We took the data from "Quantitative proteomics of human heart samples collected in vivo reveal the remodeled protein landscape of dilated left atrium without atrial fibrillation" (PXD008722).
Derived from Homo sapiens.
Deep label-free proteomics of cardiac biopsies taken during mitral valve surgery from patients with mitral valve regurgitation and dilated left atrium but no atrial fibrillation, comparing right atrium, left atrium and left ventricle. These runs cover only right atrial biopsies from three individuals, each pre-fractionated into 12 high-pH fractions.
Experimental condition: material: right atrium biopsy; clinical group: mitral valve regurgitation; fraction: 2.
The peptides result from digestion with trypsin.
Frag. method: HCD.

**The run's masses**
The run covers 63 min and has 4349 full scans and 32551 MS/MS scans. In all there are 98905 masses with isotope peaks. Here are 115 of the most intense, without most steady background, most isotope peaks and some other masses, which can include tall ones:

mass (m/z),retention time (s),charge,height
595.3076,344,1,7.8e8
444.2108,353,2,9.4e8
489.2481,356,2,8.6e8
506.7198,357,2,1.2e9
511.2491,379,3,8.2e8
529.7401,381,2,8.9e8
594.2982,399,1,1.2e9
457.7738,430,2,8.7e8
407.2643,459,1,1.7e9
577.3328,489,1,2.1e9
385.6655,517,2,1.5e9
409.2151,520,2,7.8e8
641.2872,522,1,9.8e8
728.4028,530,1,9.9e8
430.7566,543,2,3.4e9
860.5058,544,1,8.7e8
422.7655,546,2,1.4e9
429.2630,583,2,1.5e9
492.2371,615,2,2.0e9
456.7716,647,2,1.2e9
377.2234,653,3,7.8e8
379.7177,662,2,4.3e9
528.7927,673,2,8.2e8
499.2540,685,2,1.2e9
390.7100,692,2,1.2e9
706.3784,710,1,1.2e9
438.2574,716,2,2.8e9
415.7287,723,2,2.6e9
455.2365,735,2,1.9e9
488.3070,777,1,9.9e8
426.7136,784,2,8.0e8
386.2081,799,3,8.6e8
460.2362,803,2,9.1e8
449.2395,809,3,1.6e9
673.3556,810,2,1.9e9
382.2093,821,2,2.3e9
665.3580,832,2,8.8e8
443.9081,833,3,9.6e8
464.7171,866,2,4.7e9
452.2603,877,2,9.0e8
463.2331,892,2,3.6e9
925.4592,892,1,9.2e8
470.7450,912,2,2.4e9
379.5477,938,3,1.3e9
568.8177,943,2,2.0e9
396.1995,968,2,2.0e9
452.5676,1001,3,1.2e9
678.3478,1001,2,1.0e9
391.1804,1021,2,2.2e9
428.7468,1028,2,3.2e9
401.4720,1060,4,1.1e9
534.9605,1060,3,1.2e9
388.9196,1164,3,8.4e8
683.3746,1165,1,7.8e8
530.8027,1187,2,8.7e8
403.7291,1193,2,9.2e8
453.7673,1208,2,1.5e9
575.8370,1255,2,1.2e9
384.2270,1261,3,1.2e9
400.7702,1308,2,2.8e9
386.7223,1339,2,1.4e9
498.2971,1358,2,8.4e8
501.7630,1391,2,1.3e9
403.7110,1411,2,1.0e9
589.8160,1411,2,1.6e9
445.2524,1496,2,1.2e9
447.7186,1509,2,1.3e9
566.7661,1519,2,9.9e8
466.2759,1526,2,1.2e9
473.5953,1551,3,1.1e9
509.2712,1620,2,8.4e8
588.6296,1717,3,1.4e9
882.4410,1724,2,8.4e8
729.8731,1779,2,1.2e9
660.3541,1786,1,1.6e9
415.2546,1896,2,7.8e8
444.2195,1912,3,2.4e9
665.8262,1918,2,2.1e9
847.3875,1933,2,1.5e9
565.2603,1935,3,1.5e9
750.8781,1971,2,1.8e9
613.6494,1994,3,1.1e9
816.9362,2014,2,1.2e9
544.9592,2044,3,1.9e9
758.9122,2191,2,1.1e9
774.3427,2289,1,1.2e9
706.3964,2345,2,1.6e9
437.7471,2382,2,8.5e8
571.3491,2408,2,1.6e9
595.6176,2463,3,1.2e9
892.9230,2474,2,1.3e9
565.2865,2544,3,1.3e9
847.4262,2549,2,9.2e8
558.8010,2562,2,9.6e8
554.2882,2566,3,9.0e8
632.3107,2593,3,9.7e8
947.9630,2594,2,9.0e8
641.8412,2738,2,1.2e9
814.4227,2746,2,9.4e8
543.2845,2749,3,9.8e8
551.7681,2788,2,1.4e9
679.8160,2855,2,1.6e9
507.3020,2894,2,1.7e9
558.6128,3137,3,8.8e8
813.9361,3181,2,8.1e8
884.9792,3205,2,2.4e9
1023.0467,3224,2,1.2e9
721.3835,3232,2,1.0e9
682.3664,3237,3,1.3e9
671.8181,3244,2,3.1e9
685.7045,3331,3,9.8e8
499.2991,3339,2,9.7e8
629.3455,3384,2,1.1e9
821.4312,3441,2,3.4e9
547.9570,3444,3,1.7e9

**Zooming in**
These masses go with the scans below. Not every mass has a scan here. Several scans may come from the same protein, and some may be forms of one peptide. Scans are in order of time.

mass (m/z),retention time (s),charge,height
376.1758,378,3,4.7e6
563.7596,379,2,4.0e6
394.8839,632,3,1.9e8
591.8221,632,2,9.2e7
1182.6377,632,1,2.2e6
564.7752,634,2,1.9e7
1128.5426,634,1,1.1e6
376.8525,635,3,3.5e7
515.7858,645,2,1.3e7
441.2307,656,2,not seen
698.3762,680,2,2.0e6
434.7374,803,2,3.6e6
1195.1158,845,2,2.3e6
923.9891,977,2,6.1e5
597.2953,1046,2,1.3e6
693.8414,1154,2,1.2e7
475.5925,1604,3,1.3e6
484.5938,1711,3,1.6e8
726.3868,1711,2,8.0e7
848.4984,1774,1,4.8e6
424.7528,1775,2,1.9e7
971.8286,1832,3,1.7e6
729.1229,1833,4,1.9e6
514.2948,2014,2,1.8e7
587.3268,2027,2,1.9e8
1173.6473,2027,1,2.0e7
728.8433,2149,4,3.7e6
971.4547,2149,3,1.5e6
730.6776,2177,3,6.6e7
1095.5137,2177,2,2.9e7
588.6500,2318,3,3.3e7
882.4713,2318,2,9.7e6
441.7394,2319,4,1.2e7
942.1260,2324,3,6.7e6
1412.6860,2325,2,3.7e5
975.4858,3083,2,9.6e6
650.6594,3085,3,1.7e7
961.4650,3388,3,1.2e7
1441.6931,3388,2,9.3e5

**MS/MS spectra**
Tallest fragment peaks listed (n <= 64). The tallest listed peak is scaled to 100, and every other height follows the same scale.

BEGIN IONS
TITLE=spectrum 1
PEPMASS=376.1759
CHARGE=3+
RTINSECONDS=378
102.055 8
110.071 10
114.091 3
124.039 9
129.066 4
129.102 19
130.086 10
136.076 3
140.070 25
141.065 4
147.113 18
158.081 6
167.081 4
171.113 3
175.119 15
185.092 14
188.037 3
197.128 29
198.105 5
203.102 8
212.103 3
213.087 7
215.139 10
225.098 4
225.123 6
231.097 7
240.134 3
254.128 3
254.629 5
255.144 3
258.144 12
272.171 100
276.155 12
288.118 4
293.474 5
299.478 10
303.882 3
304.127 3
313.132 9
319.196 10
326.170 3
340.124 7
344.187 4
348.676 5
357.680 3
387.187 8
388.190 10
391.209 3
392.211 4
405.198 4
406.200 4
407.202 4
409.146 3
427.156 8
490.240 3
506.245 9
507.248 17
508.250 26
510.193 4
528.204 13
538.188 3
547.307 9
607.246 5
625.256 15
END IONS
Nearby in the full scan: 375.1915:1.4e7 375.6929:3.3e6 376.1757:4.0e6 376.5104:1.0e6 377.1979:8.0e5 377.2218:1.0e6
Annotated peaks: y1 +R 175.12; y2 +P 272.17; y8^3 299.48; b2 +ET 231.10; y2-NH3 255.14; y9-H2O^2 490.24; b2-H2O 213.09; a1 102.06; a2 203.10; int(HSD) 340.12; int(TPTS) 387.19; int(SHSD) 427.16; int(PTSHSD) 625.26; imm H 110.07
What it could be:
  ETPTSHSDPR | 50%
  M[+15.9949]TVC[+57.0215]LETEK | 5%
  another sequence or form | 45%
The evidence is split between these peptides.
From: Ubiquitin carboxyl-terminal hydrolase 28 (USP28, Q96RU2), if the peptide is right

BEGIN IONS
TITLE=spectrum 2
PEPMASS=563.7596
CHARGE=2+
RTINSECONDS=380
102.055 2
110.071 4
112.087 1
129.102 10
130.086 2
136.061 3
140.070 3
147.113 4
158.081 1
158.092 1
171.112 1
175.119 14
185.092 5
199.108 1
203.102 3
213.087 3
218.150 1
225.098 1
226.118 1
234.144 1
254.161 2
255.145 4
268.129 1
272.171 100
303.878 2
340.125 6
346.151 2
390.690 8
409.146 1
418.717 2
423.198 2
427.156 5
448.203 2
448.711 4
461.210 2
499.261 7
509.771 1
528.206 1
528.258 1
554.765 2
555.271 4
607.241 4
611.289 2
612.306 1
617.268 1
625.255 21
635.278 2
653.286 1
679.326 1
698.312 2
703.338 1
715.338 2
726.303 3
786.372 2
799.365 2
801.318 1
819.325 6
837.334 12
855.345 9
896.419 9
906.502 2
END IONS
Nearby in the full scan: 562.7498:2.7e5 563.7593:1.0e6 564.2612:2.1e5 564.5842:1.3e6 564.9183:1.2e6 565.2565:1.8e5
Annotated peaks: y1 +R 175.12; y2 +P 272.17; y5 +HSD 611.29; y6 +S 698.31; y7 +T 799.37; y8 +P 896.42; y8^2 448.71; b6 653.29; b8 +SD 855.35; y1-NH3 158.09; y2-H2O 254.16; y2-NH3 255.15; b2-H2O 213.09; b6-H2O 635.28; b8-H2O 837.33; a1 102.06; a2 203.10; int(TP-CO) 171.11; int(TP) 199.11; int(SH) 225.10; int(HSD) 340.13; int(PTSH) 423.20; int(SHSD) 427.16; int(PTSHSD) 625.26; imm H 110.07; imm R-NH3 112.09
What it could be:
  ETPTSHSDPR | 99%
From: Ubiquitin carboxyl-terminal hydrolase 28 (USP28, Q96RU2)

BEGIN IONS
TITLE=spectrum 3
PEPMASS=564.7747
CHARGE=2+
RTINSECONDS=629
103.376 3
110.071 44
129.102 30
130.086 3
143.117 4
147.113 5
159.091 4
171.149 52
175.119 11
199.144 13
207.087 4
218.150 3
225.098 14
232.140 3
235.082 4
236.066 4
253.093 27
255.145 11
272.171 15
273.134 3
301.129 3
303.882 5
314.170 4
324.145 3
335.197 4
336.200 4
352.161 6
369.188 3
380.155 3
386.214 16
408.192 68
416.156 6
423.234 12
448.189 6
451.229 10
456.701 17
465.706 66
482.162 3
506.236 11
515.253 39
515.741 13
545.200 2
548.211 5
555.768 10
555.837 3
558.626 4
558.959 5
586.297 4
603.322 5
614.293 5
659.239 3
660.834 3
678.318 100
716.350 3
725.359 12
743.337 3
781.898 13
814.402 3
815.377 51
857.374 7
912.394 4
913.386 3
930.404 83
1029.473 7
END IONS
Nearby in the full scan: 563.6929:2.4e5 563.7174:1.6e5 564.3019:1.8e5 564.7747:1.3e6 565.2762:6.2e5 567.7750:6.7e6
Annotated peaks: y1 +R 175.12; y2 +P 272.17; y3 +N 386.21; y4 +E 515.25; y5 +Y 678.32; y6 +H 815.38; y6^2 408.19; y7 +D 930.40; y7^2 465.71; y8 +V 1029.47; b2 +VV 199.14; b3 +D 314.17; b4 +H 451.23; b5 +Y 614.29; b6 +E 743.34; b7 +N 857.37; y2-NH3 255.15; y3-NH3 369.19; y7-H2O 912.39; y7-NH3 913.39; y7-H2O^2 456.70; y8-H2O^2 506.24; a2 171.15; a4 423.23; a5 586.30; p-H2O^2 555.77; int(DH-CO) 225.10; int(DH) 253.09; int(HY-CO) 273.13; int(HY) 301.13; int(VDH) 352.16; int(DHY) 416.16; int(DHYE) 545.20; imm H 110.07
What it could be:
  VVDHYENPR | 99%
From: Iron-sulfur cluster assembly enzyme ISCU (ISCU, Q9H1K1)

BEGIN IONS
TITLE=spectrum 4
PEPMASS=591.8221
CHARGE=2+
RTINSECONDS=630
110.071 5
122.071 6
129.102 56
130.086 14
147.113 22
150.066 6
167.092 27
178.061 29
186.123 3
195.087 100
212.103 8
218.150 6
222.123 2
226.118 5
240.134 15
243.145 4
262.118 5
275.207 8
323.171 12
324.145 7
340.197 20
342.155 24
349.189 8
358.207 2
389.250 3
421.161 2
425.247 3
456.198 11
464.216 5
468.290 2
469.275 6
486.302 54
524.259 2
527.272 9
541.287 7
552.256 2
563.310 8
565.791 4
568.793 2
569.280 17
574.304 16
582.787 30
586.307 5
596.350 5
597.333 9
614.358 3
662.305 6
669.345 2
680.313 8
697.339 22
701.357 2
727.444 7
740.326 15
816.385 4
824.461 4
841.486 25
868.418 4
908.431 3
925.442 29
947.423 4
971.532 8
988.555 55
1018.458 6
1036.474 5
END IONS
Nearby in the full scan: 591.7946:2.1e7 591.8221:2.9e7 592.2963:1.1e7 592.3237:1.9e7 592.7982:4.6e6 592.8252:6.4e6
Annotated peaks: y1 +K 147.11; y2 +K 275.21; y3 +N 389.25; y4 +P 486.30; y5 +Q 614.36; y6 +I 727.44; y7 +N 841.49; y8 +F 988.56; y9^2 +H 563.31; b2 +GH 195.09; b3 +F 342.16; b4 +N 456.20; b5 +I 569.28; b6 +Q 697.34; b8 +PN 908.43; y1-H2O 129.10; y1-NH3 130.09; y4-H2O 468.29; y4-NH3 469.28; y5-NH3 597.33; y7-NH3 824.46; y8-NH3 971.53; b3-H2O 324.15; b5-NH3 552.26; b6-NH3 680.31; a2 167.09; a5 541.29; a6 669.35; int(PN) 212.10; int(QP) 226.12; int(NK) 243.15; int(FN) 262.12; int(PNK) 340.20; imm H 110.07
What it could be:
  GHFNIQPNKK | 99%
From: NADH-cytochrome b5 reductase 1 (CYB5R1, Q9UHQ9)
Probably co-isolated: EKGKFEDMAK (2+, m/z 591.79): y2 218.15; y3 349.19; y4 464.22; y6 740.33; y7 868.42; y8 925.44; b9 1036.47

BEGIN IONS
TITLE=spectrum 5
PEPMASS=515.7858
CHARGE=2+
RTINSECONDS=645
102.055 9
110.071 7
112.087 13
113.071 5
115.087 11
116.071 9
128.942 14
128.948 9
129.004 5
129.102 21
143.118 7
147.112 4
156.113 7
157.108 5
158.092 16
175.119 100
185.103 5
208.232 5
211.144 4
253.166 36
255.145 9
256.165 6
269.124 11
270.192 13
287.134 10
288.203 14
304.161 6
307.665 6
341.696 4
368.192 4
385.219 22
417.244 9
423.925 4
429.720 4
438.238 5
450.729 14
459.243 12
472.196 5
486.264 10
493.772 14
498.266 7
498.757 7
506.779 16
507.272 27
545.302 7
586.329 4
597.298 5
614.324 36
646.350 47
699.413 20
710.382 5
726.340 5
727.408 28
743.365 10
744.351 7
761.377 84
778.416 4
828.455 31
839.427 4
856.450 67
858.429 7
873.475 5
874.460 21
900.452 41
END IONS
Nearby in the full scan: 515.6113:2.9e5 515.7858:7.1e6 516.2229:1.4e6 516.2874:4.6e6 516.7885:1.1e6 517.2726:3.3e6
Annotated peaks: y1 +R 175.12; y2 +E 304.16; y3 +L 417.24; y4 +Q 545.30; y5 +T 646.35; y6 +D 761.38; y7^2 +R 459.24; b2 +IR 270.19; b3 +D 385.22; b4 +T 486.26; b5 +Q 614.32; b5^2 307.67; b6 +L 727.41; b7 +E 856.45; y1-H2O 157.11; y1-NH3 158.09; y2-NH3 287.13; y6-H2O 743.37; y6-NH3 744.35; y7-NH3 900.45; y7-NH3^2 450.73; b2-NH3 253.17; b3-NH3 368.19; b5-NH3 597.30; b6-NH3 710.38; b7-NH3 839.43; a5 586.33; a6 699.41; a7 828.46; p-H2O^2 506.78; p-NH3^2 507.27; imm E 102.06; imm R-NH3 112.09
What it could be:
  IRDTQLER | 99%
From: Kinesin-like protein KIF21A (KIF21A, Q7Z4S6) (or a close relative)

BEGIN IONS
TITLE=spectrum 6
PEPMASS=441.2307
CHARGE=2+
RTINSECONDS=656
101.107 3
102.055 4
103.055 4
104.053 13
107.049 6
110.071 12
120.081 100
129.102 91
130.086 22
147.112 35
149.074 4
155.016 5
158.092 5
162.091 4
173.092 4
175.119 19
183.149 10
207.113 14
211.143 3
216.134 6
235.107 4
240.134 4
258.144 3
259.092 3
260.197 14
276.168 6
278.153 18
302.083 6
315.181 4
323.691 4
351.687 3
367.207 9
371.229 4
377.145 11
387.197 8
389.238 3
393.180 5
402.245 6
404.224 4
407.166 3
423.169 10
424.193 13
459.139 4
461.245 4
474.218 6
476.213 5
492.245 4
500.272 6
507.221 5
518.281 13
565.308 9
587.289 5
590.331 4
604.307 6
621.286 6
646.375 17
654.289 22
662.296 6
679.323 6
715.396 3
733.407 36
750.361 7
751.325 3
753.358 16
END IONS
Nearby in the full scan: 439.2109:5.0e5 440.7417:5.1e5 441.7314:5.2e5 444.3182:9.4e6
Annotated peaks: y1 +K 147.11; y2 +M 278.15; y3 +D 393.18; y4 +N 507.22; y5 +F 654.29; y6 +V 753.36; b5 604.31; y1-H2O 129.10; y1-NH3 130.09; b2-NH3 211.14; a1 101.11; int(FND) 377.15; int(VFND) 476.21; imm M 104.05; imm F 120.08
What it could be:
  KVFNDMK | 99%
From: Cofilin-2 (CFL2, Q9Y281) (or a close relative)

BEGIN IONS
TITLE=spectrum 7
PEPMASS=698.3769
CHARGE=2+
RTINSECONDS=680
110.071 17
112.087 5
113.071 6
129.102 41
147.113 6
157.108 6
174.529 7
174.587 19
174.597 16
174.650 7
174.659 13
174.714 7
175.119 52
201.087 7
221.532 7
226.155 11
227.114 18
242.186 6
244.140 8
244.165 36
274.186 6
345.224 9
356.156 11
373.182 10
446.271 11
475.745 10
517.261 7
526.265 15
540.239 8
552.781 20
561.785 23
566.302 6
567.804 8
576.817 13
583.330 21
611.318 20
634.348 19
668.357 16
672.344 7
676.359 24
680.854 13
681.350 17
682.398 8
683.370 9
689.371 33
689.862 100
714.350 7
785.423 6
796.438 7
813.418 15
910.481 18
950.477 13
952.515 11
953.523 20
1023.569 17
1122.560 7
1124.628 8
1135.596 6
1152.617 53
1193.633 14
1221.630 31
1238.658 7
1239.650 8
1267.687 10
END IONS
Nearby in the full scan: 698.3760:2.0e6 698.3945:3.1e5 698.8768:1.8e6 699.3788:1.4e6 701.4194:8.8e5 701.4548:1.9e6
Annotated peaks: y1 +R 175.12; y2 +V 274.19; y3 +A 345.22; y4 +T 446.27; y5 +H 583.33; y6 +V 682.40; y7 +N 796.44; y8 +N 910.48; y9 +L 1023.57; y10 +E 1152.62; b2 +SR 244.14; b3 +E 373.18; b6 +LNN 714.35; b7 +V 813.42; b8 +H 950.48; b8^2 475.75; b9^2 +T 526.27; b10 +A 1122.56; b10^2 561.79; b11 +V 1221.63; b11^2 611.32; y1-H2O 157.11; y5-NH3 566.30; y10-H2O^2 567.80; b2-NH3 227.11; b3-NH3 356.16; b9-H2O^2 517.26; b10-H2O^2 552.78; a7 785.42; a11 1193.63; p-H2O^2 689.37; p-NH3^2 689.86; imm H 110.07; imm R-NH3 112.09
What it could be:
  SRELNNVHTAVR | 99%
From: Vezatin (VEZT, Q9HBM0)

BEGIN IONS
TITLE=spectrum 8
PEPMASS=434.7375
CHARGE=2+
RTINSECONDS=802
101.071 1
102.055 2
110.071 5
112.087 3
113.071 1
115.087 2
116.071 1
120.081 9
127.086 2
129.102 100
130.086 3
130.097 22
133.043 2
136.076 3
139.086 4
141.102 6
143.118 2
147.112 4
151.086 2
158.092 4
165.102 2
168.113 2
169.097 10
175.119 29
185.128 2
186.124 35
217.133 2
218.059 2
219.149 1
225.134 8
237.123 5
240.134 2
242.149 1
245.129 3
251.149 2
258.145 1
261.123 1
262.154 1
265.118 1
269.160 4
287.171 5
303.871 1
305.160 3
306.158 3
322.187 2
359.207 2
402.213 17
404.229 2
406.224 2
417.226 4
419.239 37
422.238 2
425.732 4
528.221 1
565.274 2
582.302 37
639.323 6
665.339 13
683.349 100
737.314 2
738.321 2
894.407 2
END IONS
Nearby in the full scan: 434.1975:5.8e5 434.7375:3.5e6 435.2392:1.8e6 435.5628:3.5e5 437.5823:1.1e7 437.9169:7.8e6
Annotated peaks: y1 +R 175.12; y2 +F 322.19; y3 +P 419.24; y4 +Y 582.30; y5 +T 683.35; y6^2 +K 406.22; b2 +GK 186.12; b3 +T 287.17; y1-NH3 158.09; y2-NH3 305.16; y3-NH3 402.21; y4-NH3 565.27; y5-H2O 665.34; b2-H2O 168.11; b2-NH3 169.10; b3-H2O 269.16; p-H2O^2 425.73; int(PF-CO) 217.13; int(TY-CO) 237.12; int(PF) 245.13; int(YP) 261.12; int(TY) 265.12; imm R-NH3 112.09; imm F 120.08; imm Y 136.08
What it could be:
  GKTYPFR | 99%
From: Amine oxidase [flavin-containing] A (MAOA, P21397)

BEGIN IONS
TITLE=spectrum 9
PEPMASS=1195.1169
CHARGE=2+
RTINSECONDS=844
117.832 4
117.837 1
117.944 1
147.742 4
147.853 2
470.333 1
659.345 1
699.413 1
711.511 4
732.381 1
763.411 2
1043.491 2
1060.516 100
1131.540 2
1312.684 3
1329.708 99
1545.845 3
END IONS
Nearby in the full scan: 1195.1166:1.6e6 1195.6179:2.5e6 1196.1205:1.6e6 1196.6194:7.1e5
Annotated peaks: none
What it could be: unknown

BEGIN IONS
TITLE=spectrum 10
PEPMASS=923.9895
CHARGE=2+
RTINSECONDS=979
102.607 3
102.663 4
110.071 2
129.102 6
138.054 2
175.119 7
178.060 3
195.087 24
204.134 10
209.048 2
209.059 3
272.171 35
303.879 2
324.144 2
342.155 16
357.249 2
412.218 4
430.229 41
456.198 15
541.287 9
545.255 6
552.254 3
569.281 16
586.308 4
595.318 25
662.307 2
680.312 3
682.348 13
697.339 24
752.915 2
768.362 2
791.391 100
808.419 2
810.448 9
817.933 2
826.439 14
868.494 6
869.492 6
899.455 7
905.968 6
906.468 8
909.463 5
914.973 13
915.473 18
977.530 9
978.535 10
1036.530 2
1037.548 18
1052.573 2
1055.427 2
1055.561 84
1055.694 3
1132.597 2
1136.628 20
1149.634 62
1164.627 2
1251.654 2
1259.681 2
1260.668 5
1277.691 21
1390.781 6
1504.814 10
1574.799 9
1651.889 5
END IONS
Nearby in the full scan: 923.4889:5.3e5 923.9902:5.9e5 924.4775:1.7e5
Annotated peaks: y1 +R 175.12; y2 +P 272.17; y5 +PPE 595.32; y6 +S 682.35; y7 +K 810.45; y9 +NK 1052.57; y10 +P 1149.63; y11 +Q 1277.69; y12 +I 1390.78; y13 +N 1504.81; y13^2 752.92; y14 +F 1651.89; b2 +GH 195.09; b3 +F 342.16; b4 +N 456.20; b5 +I 569.28; b6 +Q 697.34; b9 +PNK 1036.53; b10 +K 1164.63; b11 +S 1251.65; b14 +PPE 1574.80; y10-NH3 1132.60; y11-H2O 1259.68; y11-NH3 1260.67; y14-NH3^2 817.93; b3-H2O 324.14; b5-NH3 552.25; b6-NH3 680.31; a5 541.29; a10 1136.63; p-NH3^2 914.97; imm H 110.07; p-NH3^2+i 915.47
What it could be:
  GHFNIQPNKKSPPEPR at M+1 | 99%
From: NADH-cytochrome b5 reductase 1 (CYB5R1, Q9UHQ9)

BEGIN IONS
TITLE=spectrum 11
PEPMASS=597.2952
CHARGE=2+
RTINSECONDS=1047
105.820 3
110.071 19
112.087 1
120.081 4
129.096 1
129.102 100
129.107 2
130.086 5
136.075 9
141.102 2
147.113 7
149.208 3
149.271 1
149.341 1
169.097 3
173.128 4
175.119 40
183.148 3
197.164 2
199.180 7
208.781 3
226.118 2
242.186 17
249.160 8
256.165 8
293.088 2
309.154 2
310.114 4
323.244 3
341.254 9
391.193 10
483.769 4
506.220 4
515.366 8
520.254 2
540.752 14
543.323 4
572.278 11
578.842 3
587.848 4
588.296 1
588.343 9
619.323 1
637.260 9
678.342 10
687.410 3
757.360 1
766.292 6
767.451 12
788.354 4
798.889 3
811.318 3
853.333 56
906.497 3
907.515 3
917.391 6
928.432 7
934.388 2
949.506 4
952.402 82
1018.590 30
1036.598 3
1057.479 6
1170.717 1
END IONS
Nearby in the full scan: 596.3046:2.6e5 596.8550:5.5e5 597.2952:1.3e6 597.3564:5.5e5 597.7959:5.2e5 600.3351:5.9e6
Annotated peaks: y1 +R 175.12; y3 +SE 391.19; y4 +D 506.22; y5 +M 637.26; y7 +SE 853.33; y8 +V 952.40; y9^2 +K 540.75; b2 +LK 242.19; b3 +V 341.25; y8-H2O 934.39; b3-H2O 323.24; imm R-NH3 112.09
What it could be:
  LKVSEMDSER | 99%
From: Liprin-beta-1 (PPFIBP1, Q86W92)

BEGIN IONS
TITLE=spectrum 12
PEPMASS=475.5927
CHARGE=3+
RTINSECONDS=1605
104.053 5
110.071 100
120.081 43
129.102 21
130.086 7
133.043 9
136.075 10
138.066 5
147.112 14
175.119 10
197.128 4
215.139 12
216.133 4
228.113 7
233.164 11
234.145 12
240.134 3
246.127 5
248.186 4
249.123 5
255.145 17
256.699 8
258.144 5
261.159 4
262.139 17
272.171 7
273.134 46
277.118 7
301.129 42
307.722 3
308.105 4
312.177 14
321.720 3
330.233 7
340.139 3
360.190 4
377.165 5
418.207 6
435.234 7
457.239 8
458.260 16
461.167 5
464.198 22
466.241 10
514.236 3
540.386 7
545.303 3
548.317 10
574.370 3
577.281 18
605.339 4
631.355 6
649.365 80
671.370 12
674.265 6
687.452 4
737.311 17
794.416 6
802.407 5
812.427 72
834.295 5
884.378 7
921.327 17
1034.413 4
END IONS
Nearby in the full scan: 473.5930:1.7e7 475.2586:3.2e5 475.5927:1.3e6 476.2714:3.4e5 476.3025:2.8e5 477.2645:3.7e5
Annotated peaks: y1 +K 147.11; y2 +D 262.14; y3 +D 377.17; y4 +S 464.20; y5 +L 577.28; y6 +C[+57.0215] 737.31; y7 +F 884.38; b2^2 +KK 129.10; b5 +AVL 540.39; b6 +F 687.45; y1-NH3 130.09; imm F 120.08; imm C(cam) 133.04
What it could be:
  KKAVLFC[+57.0215]LSDDK at M+1 | 99%
From: Cofilin-2 (CFL2, Q9Y281)

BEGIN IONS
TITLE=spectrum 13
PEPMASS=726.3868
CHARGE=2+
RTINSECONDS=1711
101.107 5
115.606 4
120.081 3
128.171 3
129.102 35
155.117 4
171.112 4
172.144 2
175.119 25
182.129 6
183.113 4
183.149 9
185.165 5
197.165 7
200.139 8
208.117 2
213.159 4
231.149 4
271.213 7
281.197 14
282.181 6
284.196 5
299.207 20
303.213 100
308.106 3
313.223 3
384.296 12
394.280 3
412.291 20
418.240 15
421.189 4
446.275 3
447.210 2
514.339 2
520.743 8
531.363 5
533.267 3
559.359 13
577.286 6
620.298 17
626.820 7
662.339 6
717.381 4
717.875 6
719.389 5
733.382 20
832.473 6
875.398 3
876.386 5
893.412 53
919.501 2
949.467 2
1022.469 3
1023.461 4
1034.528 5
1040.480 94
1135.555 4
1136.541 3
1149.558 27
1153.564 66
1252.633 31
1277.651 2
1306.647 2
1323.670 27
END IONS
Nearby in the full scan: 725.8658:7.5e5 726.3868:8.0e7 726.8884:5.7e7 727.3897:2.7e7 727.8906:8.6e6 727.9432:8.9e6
Annotated peaks: y1 +R 175.12; y2 +K 303.21; y3 +D 418.24; y4 +D 533.27; y5 +S 620.30; y6 +L 733.38; y7 +C[+57.0215] 893.41; y7^2 447.21; y8 +F 1040.48; y8^2 520.74; y9 +L 1153.56; y9^2 577.29; y10 +V 1252.63; y10^2 626.82; y11 +A 1323.67; y11^2 662.34; b2 +KA 200.14; b3 +V 299.21; b4 +L 412.29; b5 +F 559.36; b6 +C[+57.0215] 719.39; b7 +L 832.47; b8 +S 919.50; b9 +D 1034.53; b10 +D 1149.56; b11 +K 1277.65; y7-H2O 875.40; y7-NH3 876.39; y8-H2O 1022.47; y8-NH3 1023.46; y9-H2O 1135.56; y9-NH3 1136.54; y11-NH3 1306.65; b2-H2O 182.13; b2-NH3 183.11; b3-H2O 281.20; b3-NH3 282.18; b4-H2O 394.28; a1 101.11; a2 172.14; a3 271.21; a4 384.30; a5 531.36; p-H2O^2 717.38; p-NH3^2 717.88; int(AV) 171.11; int(VL-CO) 185.17; int(VL) 213.16; int(AVL) 284.20; int(FC[+57.0215]) 308.11; int(LFC[+57.0215]) 421.19; imm F 120.08
What it could be:
  KAVLFC[+57.0215]LSDDKR | 99%
From: Cofilin-2 (CFL2, Q9Y281)

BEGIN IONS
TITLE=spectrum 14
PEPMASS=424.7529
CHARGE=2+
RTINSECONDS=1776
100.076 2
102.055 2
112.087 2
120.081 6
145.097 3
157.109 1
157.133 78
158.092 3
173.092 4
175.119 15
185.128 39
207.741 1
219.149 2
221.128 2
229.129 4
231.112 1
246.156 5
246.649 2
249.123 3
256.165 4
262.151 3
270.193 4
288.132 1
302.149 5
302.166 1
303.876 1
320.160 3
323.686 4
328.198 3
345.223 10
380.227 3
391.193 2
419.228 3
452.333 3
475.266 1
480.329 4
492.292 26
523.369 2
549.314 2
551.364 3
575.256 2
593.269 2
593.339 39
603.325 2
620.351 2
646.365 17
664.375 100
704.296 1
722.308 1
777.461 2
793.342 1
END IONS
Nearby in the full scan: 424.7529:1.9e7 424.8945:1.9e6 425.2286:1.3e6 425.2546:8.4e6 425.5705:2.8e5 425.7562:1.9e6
Annotated peaks: y1 +R 175.12; y2 +A 246.16; y3 +V 345.22; y4 +F 492.29; y4^2 246.65; y5 +T 593.34; y6 +A 664.38; y7 +L 777.46; b2 +AL 185.13; b3 +A 256.17; y1-H2O 157.11; y1-NH3 158.09; y2-NH3 229.13; y3-NH3 328.20; y4-NH3 475.27; y6-H2O 646.37; y6-H2O^2 323.69; y7-H2O^2 380.23; a2 157.13; int(AT-CO) 145.10; int(AT) 173.09; int(TF-CO) 221.13; int(TF-H2O) 231.11; int(TF) 249.12; int(ATF-H2O) 302.15; int(ATF) 320.16; int(ATFV) 419.23; imm R-NH3 112.09; imm F 120.08
What it could be:
  ALATFVAR | 99%
From: Acyl-coenzyme A thioesterase 11 (ACOT11, Q8WXI4)

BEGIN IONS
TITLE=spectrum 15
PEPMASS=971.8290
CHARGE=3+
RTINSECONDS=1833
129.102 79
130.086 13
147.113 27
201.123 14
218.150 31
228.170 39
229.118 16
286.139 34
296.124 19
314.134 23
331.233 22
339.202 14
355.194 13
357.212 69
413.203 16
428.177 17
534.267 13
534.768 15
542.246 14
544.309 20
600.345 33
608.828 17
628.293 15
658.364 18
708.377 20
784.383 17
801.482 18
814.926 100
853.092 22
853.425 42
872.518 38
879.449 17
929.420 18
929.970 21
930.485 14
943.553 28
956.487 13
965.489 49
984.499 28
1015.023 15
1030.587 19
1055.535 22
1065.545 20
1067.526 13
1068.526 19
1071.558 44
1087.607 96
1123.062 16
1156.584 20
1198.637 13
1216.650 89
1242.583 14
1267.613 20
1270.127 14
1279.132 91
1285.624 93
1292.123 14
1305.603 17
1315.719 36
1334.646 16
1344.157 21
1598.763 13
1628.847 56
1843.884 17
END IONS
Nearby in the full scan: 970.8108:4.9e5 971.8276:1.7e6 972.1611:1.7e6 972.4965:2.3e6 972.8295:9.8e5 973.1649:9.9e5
Annotated peaks: y1 +K 147.11; y2 +A 218.15; y3 +L 331.23; y7 801.48; y8 +A 872.52; y9 +A 943.55; y10 +S 1030.59; y11 +G 1087.61; y11^2 544.31; y12 +E 1216.65; y12^2 608.83; y13 +V 1315.72; y13^2 658.36; y16 +PSE 1628.85; y16^2 814.93; y17^2 +E 879.45; y18^2 +T 929.97; y19^2 +A 965.49; y20^2 +V 1015.02; y21^2 +T 1065.55; y22^2 +D 1123.06; y25^2 +PSQ 1279.13; y25^3 853.09; b2 +VK 228.17; b3 +E 357.21; b7 784.38; b9 +TV 984.50; b10 +A 1055.54; b11 +T 1156.58; b12 +E 1285.62; b15 +PSE 1598.76; b24^2 1242.58; b25^2 +V 1292.12; y1-H2O 129.10; y1-NH3 130.09; y2-NH3 201.12; y12-H2O 1198.64; y19-H2O^2 956.49; y25-H2O^2 1270.13; y26-H2O^2 1334.65; b3-H2O 339.20; b12-H2O 1267.61; int(EV) 229.12; int(VEG) 286.14; int(EPS-H2O) 296.12; int(EPS) 314.13; int(KEP) 355.19; int(PSEV) 413.20; int(PSQD) 428.18; int(PSEVE) 542.25; int(PSQDTV) 628.29; y25^3+i 853.43
What it could be:
  VKEPSQDTVATEPSEVEGSAANKEVLAK | 99%
From: Ubiquitin carboxyl-terminal hydrolase 28 (USP28, Q96RU2)

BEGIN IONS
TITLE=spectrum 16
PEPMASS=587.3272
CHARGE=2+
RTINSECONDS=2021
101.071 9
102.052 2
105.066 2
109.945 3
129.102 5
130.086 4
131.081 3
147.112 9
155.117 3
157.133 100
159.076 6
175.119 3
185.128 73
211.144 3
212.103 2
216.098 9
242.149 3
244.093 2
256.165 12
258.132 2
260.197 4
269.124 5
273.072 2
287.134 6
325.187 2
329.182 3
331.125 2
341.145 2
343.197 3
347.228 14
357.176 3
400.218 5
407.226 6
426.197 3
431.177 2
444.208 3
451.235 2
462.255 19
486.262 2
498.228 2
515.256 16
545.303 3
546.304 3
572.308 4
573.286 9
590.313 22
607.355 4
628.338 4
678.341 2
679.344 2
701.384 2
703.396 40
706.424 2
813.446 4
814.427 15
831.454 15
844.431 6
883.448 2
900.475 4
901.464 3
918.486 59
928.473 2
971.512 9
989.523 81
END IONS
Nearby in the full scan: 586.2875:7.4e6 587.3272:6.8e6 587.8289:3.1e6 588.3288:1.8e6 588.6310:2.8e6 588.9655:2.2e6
Annotated peaks: y1 +K 147.11; y2 +L 260.20; y3 +S 347.23; y4 +D 462.26; y5 +Q 590.31; y6 +L 703.40; y7 +Q 831.45; y8 +S 918.49; y9 +A 989.52; b2 +AL 185.13; b3 +A 256.17; b4 +S 343.20; y1-H2O 129.10; y1-NH3 130.09; y5-H2O 572.31; y5-NH3 573.29; y7-H2O 813.45; y7-NH3 814.43; y7-H2O^2 407.23; y8-H2O 900.48; y8-NH3 901.46; y8-NH3^2 451.24; y9-H2O 971.51; y9-H2O^2 486.26; b4-H2O 325.19; a2 157.13; int(AS-CO) 131.08; int(AS) 159.08; int(SQ) 216.10; int(QL) 242.15; int(QD) 244.09; int(ASQ-H2O) 269.12; int(ASQ) 287.13; int(SQL) 329.18; int(QDS) 331.13; int(LQD) 357.18; int(LASQ) 400.22; int(LQDS) 444.21; imm Q 101.07
What it could be:
  ALASQLQDSLK | 99%
From: Vinculin (VCL, P18206)

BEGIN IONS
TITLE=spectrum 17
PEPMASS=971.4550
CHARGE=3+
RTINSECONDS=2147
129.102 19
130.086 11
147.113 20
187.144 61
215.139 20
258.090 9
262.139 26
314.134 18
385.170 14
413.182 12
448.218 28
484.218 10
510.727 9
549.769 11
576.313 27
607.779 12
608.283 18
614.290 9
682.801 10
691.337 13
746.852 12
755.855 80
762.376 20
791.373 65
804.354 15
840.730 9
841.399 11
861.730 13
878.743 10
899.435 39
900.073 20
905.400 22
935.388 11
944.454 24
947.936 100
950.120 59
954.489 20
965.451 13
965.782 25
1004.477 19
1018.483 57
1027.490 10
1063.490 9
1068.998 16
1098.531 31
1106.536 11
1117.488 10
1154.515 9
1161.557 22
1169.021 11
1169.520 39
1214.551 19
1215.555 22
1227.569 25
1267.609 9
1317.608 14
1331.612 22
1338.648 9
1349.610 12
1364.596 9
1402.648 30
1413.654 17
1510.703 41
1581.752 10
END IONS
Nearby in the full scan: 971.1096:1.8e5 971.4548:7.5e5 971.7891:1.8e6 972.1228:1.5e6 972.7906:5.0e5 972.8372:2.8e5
Annotated peaks: y1 +K 147.11; y2 +D 262.14; y3 +W 448.22; y4 +K 576.31; y5 +D 691.34; y6 +A 762.38; y7 +H 899.44; y8 +Q 1027.49; y9 +A 1098.53; y9^2 549.77; y10 +E 1227.57; y10^2 614.29; y11 +W 1413.65; y12 +P 1510.70; y12^2 755.86; y13 +A 1581.75; y13^2 791.37; y16^2 +PTD 947.94; y17^2 +I 1004.48; y18^2 +E 1069.00; y20^2 +GK 1161.56; y22^3 +NM[+15.9949] 861.73; y23^2 +D 1349.61; y23^3 900.07; b2 +TI 215.14; b8 905.40; b9 +I 1018.48; b12 +PTD 1331.61; b13 +A 1402.65; b21^2 1169.02; y1-H2O 129.10; y1-NH3 130.09; y12-H2O^2 746.85; b8-CH4SO 841.40; b9-CH4SO 954.49; b12-CH4SO 1267.61; b13-CH4SO 1338.65; b23-NH3^2 1317.61; a2 187.14; p-CH4SO^3 950.12; p-H2O^3 965.45; p-NH3^3 965.78; int(PTD) 314.13; int(PTDA) 385.17; int(PWE) 413.18; int(APWE) 484.22
What it could be:
  TIDNM[+15.9949]GKEIPTDAPWEAQHADKWDK | 99%
From: Amine oxidase [flavin-containing] A (MAOA, P21397)

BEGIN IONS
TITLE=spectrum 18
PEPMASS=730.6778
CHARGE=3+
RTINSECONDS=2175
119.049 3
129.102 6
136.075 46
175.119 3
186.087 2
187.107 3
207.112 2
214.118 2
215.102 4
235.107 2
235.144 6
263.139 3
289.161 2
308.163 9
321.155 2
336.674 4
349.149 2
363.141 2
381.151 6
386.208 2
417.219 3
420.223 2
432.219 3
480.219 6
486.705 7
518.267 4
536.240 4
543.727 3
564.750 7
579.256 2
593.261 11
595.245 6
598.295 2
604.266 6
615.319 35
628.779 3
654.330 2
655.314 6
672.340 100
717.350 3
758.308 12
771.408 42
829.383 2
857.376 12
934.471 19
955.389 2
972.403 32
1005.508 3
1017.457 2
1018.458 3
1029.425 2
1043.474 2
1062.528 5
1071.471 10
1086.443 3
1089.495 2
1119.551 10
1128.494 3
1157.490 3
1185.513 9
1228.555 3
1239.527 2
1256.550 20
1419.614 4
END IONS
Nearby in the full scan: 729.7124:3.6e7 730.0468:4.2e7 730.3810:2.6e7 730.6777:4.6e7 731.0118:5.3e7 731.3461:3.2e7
Annotated peaks: y1 +R 175.12; y2 +N 289.16; y3 +Q 417.22; y4 +T 518.27; y5 +P 615.32; y5^2 308.16; y6 +G 672.34; y6^2 336.67; y7 +V 771.41; y7^2 386.21; y8 +Y 934.47; y9 +A 1005.51; y10 +G 1062.53; y11 +G 1119.55; b3 +NEH 381.15; b4 +V 480.22; b5 +D 595.25; b6 +Y 758.31; b7 +V 857.38; b8 +D 972.40; b8^2 486.71; b9 +V 1071.47; b9^2 536.24; b10 +G 1128.49; b10^2 564.75; b11 +G 1185.51; b11^2 593.26; b12 +A 1256.55; b12^2 628.78; b13 +Y 1419.61; y5-NH3 598.30; y6-H2O 654.33; y6-NH3 655.31; b3-H2O 363.14; b12-NH3 1239.53; a7 829.38; a9 1043.47; a12 1228.56; int(GGA) 186.09; int(VD-CO) 187.11; int(AY-CO) 207.11; int(VGG) 214.12; int(VD) 215.10; int(AY) 235.11; int(YV-CO) 235.14; int(YV) 263.14; int(GGAY) 349.15; imm Y 136.08
What it could be:
  NEHVDYVDVGGAYVGPTQNR | 99%
From: Amine oxidase [flavin-containing] A (MAOA, P21397)
Probably co-isolated: AKESLKELSLAGNELGDEGAR (3+, m/z 729.71): y4 432.22; y6 604.27; y7 717.35; y10 1017.46

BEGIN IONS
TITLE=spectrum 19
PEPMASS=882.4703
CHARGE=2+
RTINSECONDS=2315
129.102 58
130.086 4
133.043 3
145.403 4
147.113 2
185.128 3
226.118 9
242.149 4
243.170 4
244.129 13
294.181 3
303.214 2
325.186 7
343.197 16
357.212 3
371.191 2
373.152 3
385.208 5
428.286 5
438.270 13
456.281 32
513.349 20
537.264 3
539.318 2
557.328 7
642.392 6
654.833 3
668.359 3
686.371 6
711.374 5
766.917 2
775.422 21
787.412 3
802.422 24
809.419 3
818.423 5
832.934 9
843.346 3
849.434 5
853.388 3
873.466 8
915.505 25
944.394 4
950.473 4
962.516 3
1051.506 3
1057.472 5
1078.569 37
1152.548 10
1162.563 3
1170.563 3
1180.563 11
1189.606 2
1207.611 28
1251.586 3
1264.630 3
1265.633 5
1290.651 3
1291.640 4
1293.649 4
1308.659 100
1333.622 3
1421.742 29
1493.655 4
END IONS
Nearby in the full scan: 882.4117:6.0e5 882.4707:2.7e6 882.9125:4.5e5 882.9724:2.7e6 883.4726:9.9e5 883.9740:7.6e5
Annotated peaks: y1 +K 147.11; y2 +R 303.21; y4 +PL 513.35; y5 +E 642.39; y6 +C[+57.0215] 802.42; y7 +L 915.51; y8 +Y 1078.57; y9 +E 1207.61; y10 +T 1308.66; y10^2 654.83; y11 +I 1421.74; y11^2 711.37; y12^2 +K 775.42; y13^2 +D 832.93; b3 +VDK 343.20; b4 +I 456.28; b5 +T 557.33; b6 +E 686.37; b7 +Y 849.43; b8 +L 962.52; b10 +C[+57.0215]E 1251.59; b13^2 +PLR 809.42; y1-H2O 129.10; y1-NH3 130.09; y9-H2O 1189.61; y10-H2O 1290.65; y10-NH3 1291.64; b3-H2O 325.19; b4-H2O 438.27; b5-H2O 539.32; b6-H2O 668.36; a4 428.29; p-H2O^2 873.47; int(DK) 244.13; int(DKI) 357.21; imm C(cam) 133.04
What it could be:
  VDKITEYLC[+57.0215]EPLRK | 99%
From: AP-2 complex subunit beta (AP2B1, P63010) (or a close relative)

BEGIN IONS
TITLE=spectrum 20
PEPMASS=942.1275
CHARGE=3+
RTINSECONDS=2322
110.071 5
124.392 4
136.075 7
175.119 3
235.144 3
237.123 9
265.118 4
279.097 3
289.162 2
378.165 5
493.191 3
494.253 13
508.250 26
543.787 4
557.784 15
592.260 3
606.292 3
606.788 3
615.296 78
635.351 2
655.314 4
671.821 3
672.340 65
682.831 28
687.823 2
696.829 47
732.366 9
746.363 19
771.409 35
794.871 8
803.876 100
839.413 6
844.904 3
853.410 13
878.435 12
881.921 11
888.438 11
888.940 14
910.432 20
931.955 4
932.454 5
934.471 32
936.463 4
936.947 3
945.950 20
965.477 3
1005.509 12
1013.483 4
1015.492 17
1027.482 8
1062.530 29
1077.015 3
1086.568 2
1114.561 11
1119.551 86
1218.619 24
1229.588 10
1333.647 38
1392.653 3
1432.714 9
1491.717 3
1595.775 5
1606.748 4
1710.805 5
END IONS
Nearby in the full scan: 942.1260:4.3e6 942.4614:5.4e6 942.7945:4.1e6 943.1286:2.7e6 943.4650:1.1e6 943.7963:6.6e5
Relative to scan 18, this peptide measures about 634.35 Da heavier. Shared peaks include that scan's y1, y2, y6, y7, y8, y9, y10 and y11. Shifted by that mass: scan 18's b3 to 1015.49 (b8 here), b4 to 1114.56 (b9 here), b5 to 1229.59 (b10 here), b6 to 1392.65 (b11 here), b7 to 1491.72 (b12 here).
Annotated peaks: y1 +R 175.12; y2 +N 289.16; y6 672.34; y7 +V 771.41; y8 +Y 934.47; y9 +A 1005.51; y10 +G 1062.53; y11 +G 1119.55; y12 +V 1218.62; y13 +D 1333.65; y14 +V 1432.71; y15 +Y 1595.78; y16 +D 1710.81; b2 +TY 265.12; b5 +TIR 635.35; b7 +NE 878.44; b8 +H 1015.49; b8^2 508.25; b9 +V 1114.56; b9^2 557.78; b10 +D 1229.59; b10^2 615.30; b11 +Y 1392.65; b11^2 696.83; b12 +V 1491.72; b12^2 746.36; b13 +D 1606.75; b13^2 803.88; b14^2 +V 853.41; b15^2 +G 881.92; b16^2 +G 910.43; b17^2 +A 945.95; b18^2 +Y 1027.48; b19^2 +V 1077.02; y6-NH3 655.31; y9-H2O^2 494.25; b6-NH3 732.37; b10-H2O^2 606.29; b10-NH3^2 606.79; b11-H2O^2 687.82; b13-H2O^2 794.87; b14-NH3^2 844.90; b17-H2O^2 936.95; a2 237.12; a9 1086.57; int(DY) 279.10; int(VDY) 378.17; int(DYVD) 493.19; imm H 110.07; imm Y 136.08
What it could be:
  TYTIRNEHVDYVDVGGAYVGPTQNR | 99%
From: Amine oxidase [flavin-containing] A (MAOA, P21397)

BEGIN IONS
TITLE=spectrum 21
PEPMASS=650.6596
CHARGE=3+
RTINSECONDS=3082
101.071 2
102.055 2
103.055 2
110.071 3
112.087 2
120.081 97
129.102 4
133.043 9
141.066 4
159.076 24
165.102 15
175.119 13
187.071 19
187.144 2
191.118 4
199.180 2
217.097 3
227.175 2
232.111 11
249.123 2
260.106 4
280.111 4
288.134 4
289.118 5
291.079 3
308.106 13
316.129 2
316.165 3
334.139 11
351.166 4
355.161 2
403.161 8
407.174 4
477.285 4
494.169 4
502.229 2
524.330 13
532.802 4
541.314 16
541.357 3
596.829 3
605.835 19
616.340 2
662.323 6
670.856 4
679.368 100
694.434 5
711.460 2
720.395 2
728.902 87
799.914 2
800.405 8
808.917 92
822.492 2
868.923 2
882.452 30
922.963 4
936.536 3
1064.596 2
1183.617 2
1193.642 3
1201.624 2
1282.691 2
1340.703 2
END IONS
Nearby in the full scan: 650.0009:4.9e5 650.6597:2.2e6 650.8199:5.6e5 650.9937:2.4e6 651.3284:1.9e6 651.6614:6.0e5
Annotated peaks: y1 +R 175.12; y4 +PLR 541.36; y6 +GL 711.46; y8^2 +NQ 477.29; y9^2 +Q 541.31; y10^2 +E 605.84; y11^2 +F 679.37; y12^2 +V 728.90; y13^2 +C[+57.0215] 808.92; y14^2 +F 882.45; b2 +DA 187.07; b3 +F 334.14; b4 +C[+57.0215] 494.17; y4-NH3 524.33; y6-NH3 694.43; y7-NH3 822.49; y8-NH3 936.54; y9-NH3 1064.60; y9-NH3^2 532.80; y10-NH3 1193.64; y10-H2O^2 596.83; y11-NH3 1340.70; y11-NH3^2 670.86; y12-NH3^2 720.40; y13-H2O^2 799.91; y13-NH3^2 800.41; b3-H2O 316.13; a2 159.08; int(C[+57.0215]V-CO) 232.11; int(C[+57.0215]V) 260.11; int(FC[+57.0215]-CO) 280.11; int(FC[+57.0215]) 308.11; int(FC[+57.0215]V) 407.17; imm Q 101.07; imm E 102.06; imm R-NH3 112.09; imm F 120.08; imm C(cam) 133.04
What it could be:
  DAFC[+57.0215]VFEQNQGLPLRR | 99%
From: Amine oxidase [copper-containing] 3 (AOC3, Q16853)

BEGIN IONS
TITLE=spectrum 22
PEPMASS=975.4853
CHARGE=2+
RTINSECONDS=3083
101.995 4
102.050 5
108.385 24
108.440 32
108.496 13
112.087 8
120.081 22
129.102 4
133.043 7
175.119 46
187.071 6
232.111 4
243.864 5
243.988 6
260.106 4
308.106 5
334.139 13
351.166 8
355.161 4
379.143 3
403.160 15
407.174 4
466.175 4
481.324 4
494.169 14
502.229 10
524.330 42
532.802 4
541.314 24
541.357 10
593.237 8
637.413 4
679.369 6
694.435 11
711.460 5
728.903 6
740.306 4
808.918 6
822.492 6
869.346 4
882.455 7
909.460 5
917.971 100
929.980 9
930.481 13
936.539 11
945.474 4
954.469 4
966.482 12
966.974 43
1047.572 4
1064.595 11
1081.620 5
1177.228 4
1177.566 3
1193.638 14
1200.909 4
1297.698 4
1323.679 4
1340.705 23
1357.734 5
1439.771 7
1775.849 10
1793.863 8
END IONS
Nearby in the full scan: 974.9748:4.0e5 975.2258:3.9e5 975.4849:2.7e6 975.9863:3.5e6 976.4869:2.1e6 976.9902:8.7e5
Same neutral mass as scan 21, at another charge and at about the same time. Shared peaks include that scan's y1, y4, y6, y9^2, y11^2, y12^2, y13^2 and y14^2.
Annotated peaks: y1 +R 175.12; y4 +PLR 541.36; y6 +GL 711.46; y9 +QNQ 1081.62; y9^2 541.31; y11 +FE 1357.73; y11^2 679.37; y12^2 +V 728.90; y13^2 +C[+57.0215] 808.92; y14^2 +F 882.46; y15^2 +A 917.97; b2 +DA 187.07; b3 +F 334.14; b4 +C[+57.0215] 494.17; b5 +V 593.24; b6 +F 740.31; b7 +E 869.35; b15 1775.85; y4-NH3 524.33; y5-NH3 637.41; y6-NH3 694.44; y7-NH3 822.49; y8-NH3 936.54; y9-NH3 1064.60; y9-NH3^2 532.80; y10-NH3 1193.64; y11-NH3 1340.71; y12-NH3 1439.77; y15-NH3^2 909.46; a4 466.18; p-H2O^2 966.48; p-NH3^2 966.97; int(C[+57.0215]V-CO) 232.11; int(C[+57.0215]V) 260.11; int(FC[+57.0215]) 308.11; int(AFC[+57.0215]) 379.14; int(FC[+57.0215]V) 407.17; imm R-NH3 112.09; imm F 120.08; imm C(cam) 133.04
What it could be:
  DAFC[+57.0215]VFEQNQGLPLRR | 99%
From: Amine oxidase [copper-containing] 3 (AOC3, Q16853)

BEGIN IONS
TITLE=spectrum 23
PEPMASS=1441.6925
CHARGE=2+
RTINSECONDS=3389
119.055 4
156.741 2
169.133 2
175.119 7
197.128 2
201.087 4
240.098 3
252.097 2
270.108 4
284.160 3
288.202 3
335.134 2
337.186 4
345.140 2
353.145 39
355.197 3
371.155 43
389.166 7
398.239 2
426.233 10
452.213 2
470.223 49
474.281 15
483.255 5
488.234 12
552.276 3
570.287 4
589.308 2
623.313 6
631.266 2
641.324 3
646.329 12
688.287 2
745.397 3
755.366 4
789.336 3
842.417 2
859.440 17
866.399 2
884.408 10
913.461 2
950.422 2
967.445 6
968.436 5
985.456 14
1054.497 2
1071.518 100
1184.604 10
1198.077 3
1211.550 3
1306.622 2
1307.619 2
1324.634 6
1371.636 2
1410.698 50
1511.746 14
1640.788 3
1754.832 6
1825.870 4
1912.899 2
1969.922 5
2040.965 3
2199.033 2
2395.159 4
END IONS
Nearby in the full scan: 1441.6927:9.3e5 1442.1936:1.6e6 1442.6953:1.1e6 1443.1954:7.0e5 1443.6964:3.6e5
Annotated peaks: y1 +R 175.12; y2 +L 288.20; y3 +W 474.28; y4 +D 589.31; y5 +G 646.33; y6 +V 745.40; y7 +N 859.44; y9 +PD 1071.52; y10 +I 1184.60; y12 +PE 1410.70; y13 +T 1511.75; y14 +E 1640.79; y15 +N 1754.83; y16 +A 1825.87; y17 +S 1912.90; y18 +G 1969.92; y18^2 985.46; y19 +A 2040.97; y21 +SA 2199.03; y23 +PV 2395.16; y23^2 1198.08; b2 +[+42.0106]-AS 201.09; b4 +ST 389.17; b5 +V 488.23; b9 842.42; b10 +A 913.46; b15 1371.64; y9-NH3 1054.50; b3-H2O 270.11; b4-H2O 371.16; b5-H2O 470.22; int(VP-CO) 169.13; int(VP) 197.13; int(PVS) 284.16; int(NET) 345.14; int(PVSA) 355.20; int(PVSAA) 426.23; int(PVSAAG) 483.26
What it could be:
  [+42.0106]-ASSTVPVSAAGSANETPEIPDNVGDWLR | 99%
From: Mitochondrial import receptor subunit TOM6 homolog (TOMM6, Q96B49)

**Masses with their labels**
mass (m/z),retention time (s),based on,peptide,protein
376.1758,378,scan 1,ETPTSHSDPR (uncertain),"USP28, if the peptide is right"
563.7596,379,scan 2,ETPTSHSDPR,USP28
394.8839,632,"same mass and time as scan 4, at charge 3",GHFNIQPNKK,CYB5R1
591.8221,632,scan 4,GHFNIQPNKK,CYB5R1
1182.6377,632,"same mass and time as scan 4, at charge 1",GHFNIQPNKK,CYB5R1
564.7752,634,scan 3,VVDHYENPR,ISCU
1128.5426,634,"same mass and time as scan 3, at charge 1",VVDHYENPR,ISCU
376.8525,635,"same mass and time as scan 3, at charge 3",VVDHYENPR,ISCU
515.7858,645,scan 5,IRDTQLER,KIF21A (or a close relative)
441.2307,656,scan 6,KVFNDMK,CFL2 (or a close relative)
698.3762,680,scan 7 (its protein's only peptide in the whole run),SRELNNVHTAVR,VEZT (rests on one peptide)
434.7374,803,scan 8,GKTYPFR,MAOA
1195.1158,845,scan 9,unlabelled,-
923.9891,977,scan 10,GHFNIQPNKKSPPEPR at M+1,CYB5R1
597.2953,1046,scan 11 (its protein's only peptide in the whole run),LKVSEMDSER,PPFIBP1 (rests on one peptide)
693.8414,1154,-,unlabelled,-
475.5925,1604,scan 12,KKAVLFC[+57.0215]LSDDK at M+1,CFL2
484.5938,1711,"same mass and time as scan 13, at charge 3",KAVLFC[+57.0215]LSDDKR,CFL2
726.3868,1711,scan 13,KAVLFC[+57.0215]LSDDKR,CFL2
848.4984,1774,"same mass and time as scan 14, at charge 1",ALATFVAR,ACOT11
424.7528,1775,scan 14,ALATFVAR,ACOT11
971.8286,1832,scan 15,VKEPSQDTVATEPSEVEGSAANKEVLAK,USP28
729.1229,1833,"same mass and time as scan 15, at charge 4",VKEPSQDTVATEPSEVEGSAANKEVLAK,USP28
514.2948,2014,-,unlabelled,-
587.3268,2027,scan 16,ALASQLQDSLK,VCL
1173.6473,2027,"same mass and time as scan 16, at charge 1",ALASQLQDSLK,VCL
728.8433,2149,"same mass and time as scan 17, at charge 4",TIDNM[+15.9949]GKEIPTDAPWEAQHADKWDK,MAOA
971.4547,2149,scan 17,TIDNM[+15.9949]GKEIPTDAPWEAQHADKWDK,MAOA
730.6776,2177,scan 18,NEHVDYVDVGGAYVGPTQNR,MAOA
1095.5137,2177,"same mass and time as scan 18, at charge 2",NEHVDYVDVGGAYVGPTQNR,MAOA
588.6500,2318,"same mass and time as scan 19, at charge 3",VDKITEYLC[+57.0215]EPLRK,AP2B1 (or a close relative)
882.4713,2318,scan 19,VDKITEYLC[+57.0215]EPLRK,AP2B1 (or a close relative)
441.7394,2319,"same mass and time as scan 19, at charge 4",VDKITEYLC[+57.0215]EPLRK,AP2B1 (or a close relative)
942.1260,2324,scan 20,TYTIRNEHVDYVDVGGAYVGPTQNR,MAOA
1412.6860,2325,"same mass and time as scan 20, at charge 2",TYTIRNEHVDYVDVGGAYVGPTQNR,MAOA
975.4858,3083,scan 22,DAFC[+57.0215]VFEQNQGLPLRR,AOC3
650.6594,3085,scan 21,DAFC[+57.0215]VFEQNQGLPLRR,AOC3
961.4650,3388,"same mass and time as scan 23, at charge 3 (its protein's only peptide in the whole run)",[+42.0106]-ASSTVPVSAAGSANETPEIPDNVGDWLR,TOMM6 (rests on one peptide)
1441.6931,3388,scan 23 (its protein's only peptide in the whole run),[+42.0106]-ASSTVPVSAAGSANETPEIPDNVGDWLR,TOMM6 (rests on one peptide)

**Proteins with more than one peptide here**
- Scans 2 and 15: 2 peptides of Ubiquitin carboxyl-terminal hydrolase 28 (USP28, Q96RU2). These scans cover residues 63-90 and 815-824 of its 1077 residues. Scan 1 may belong here too.
- Scans 4 and 10: 2 peptides of NADH-cytochrome b5 reductase 1 (CYB5R1, Q9UHQ9). These scans cover residues 159-174 of its 305 residues.
- Scans 6, 12 and 13: 3 peptides of Cofilin-2 (CFL2, Q9Y281). These scans cover residues 13-19 and 33-45 of its 166 residues. 1 of the peptides could also come from a close relative.
- Scans 8, 17, 18 and 20: 4 peptides of Amine oxidase [flavin-containing] A (MAOA, P21397). These scans cover residues 52-76, 103-109 and 130-154 of its 527 residues.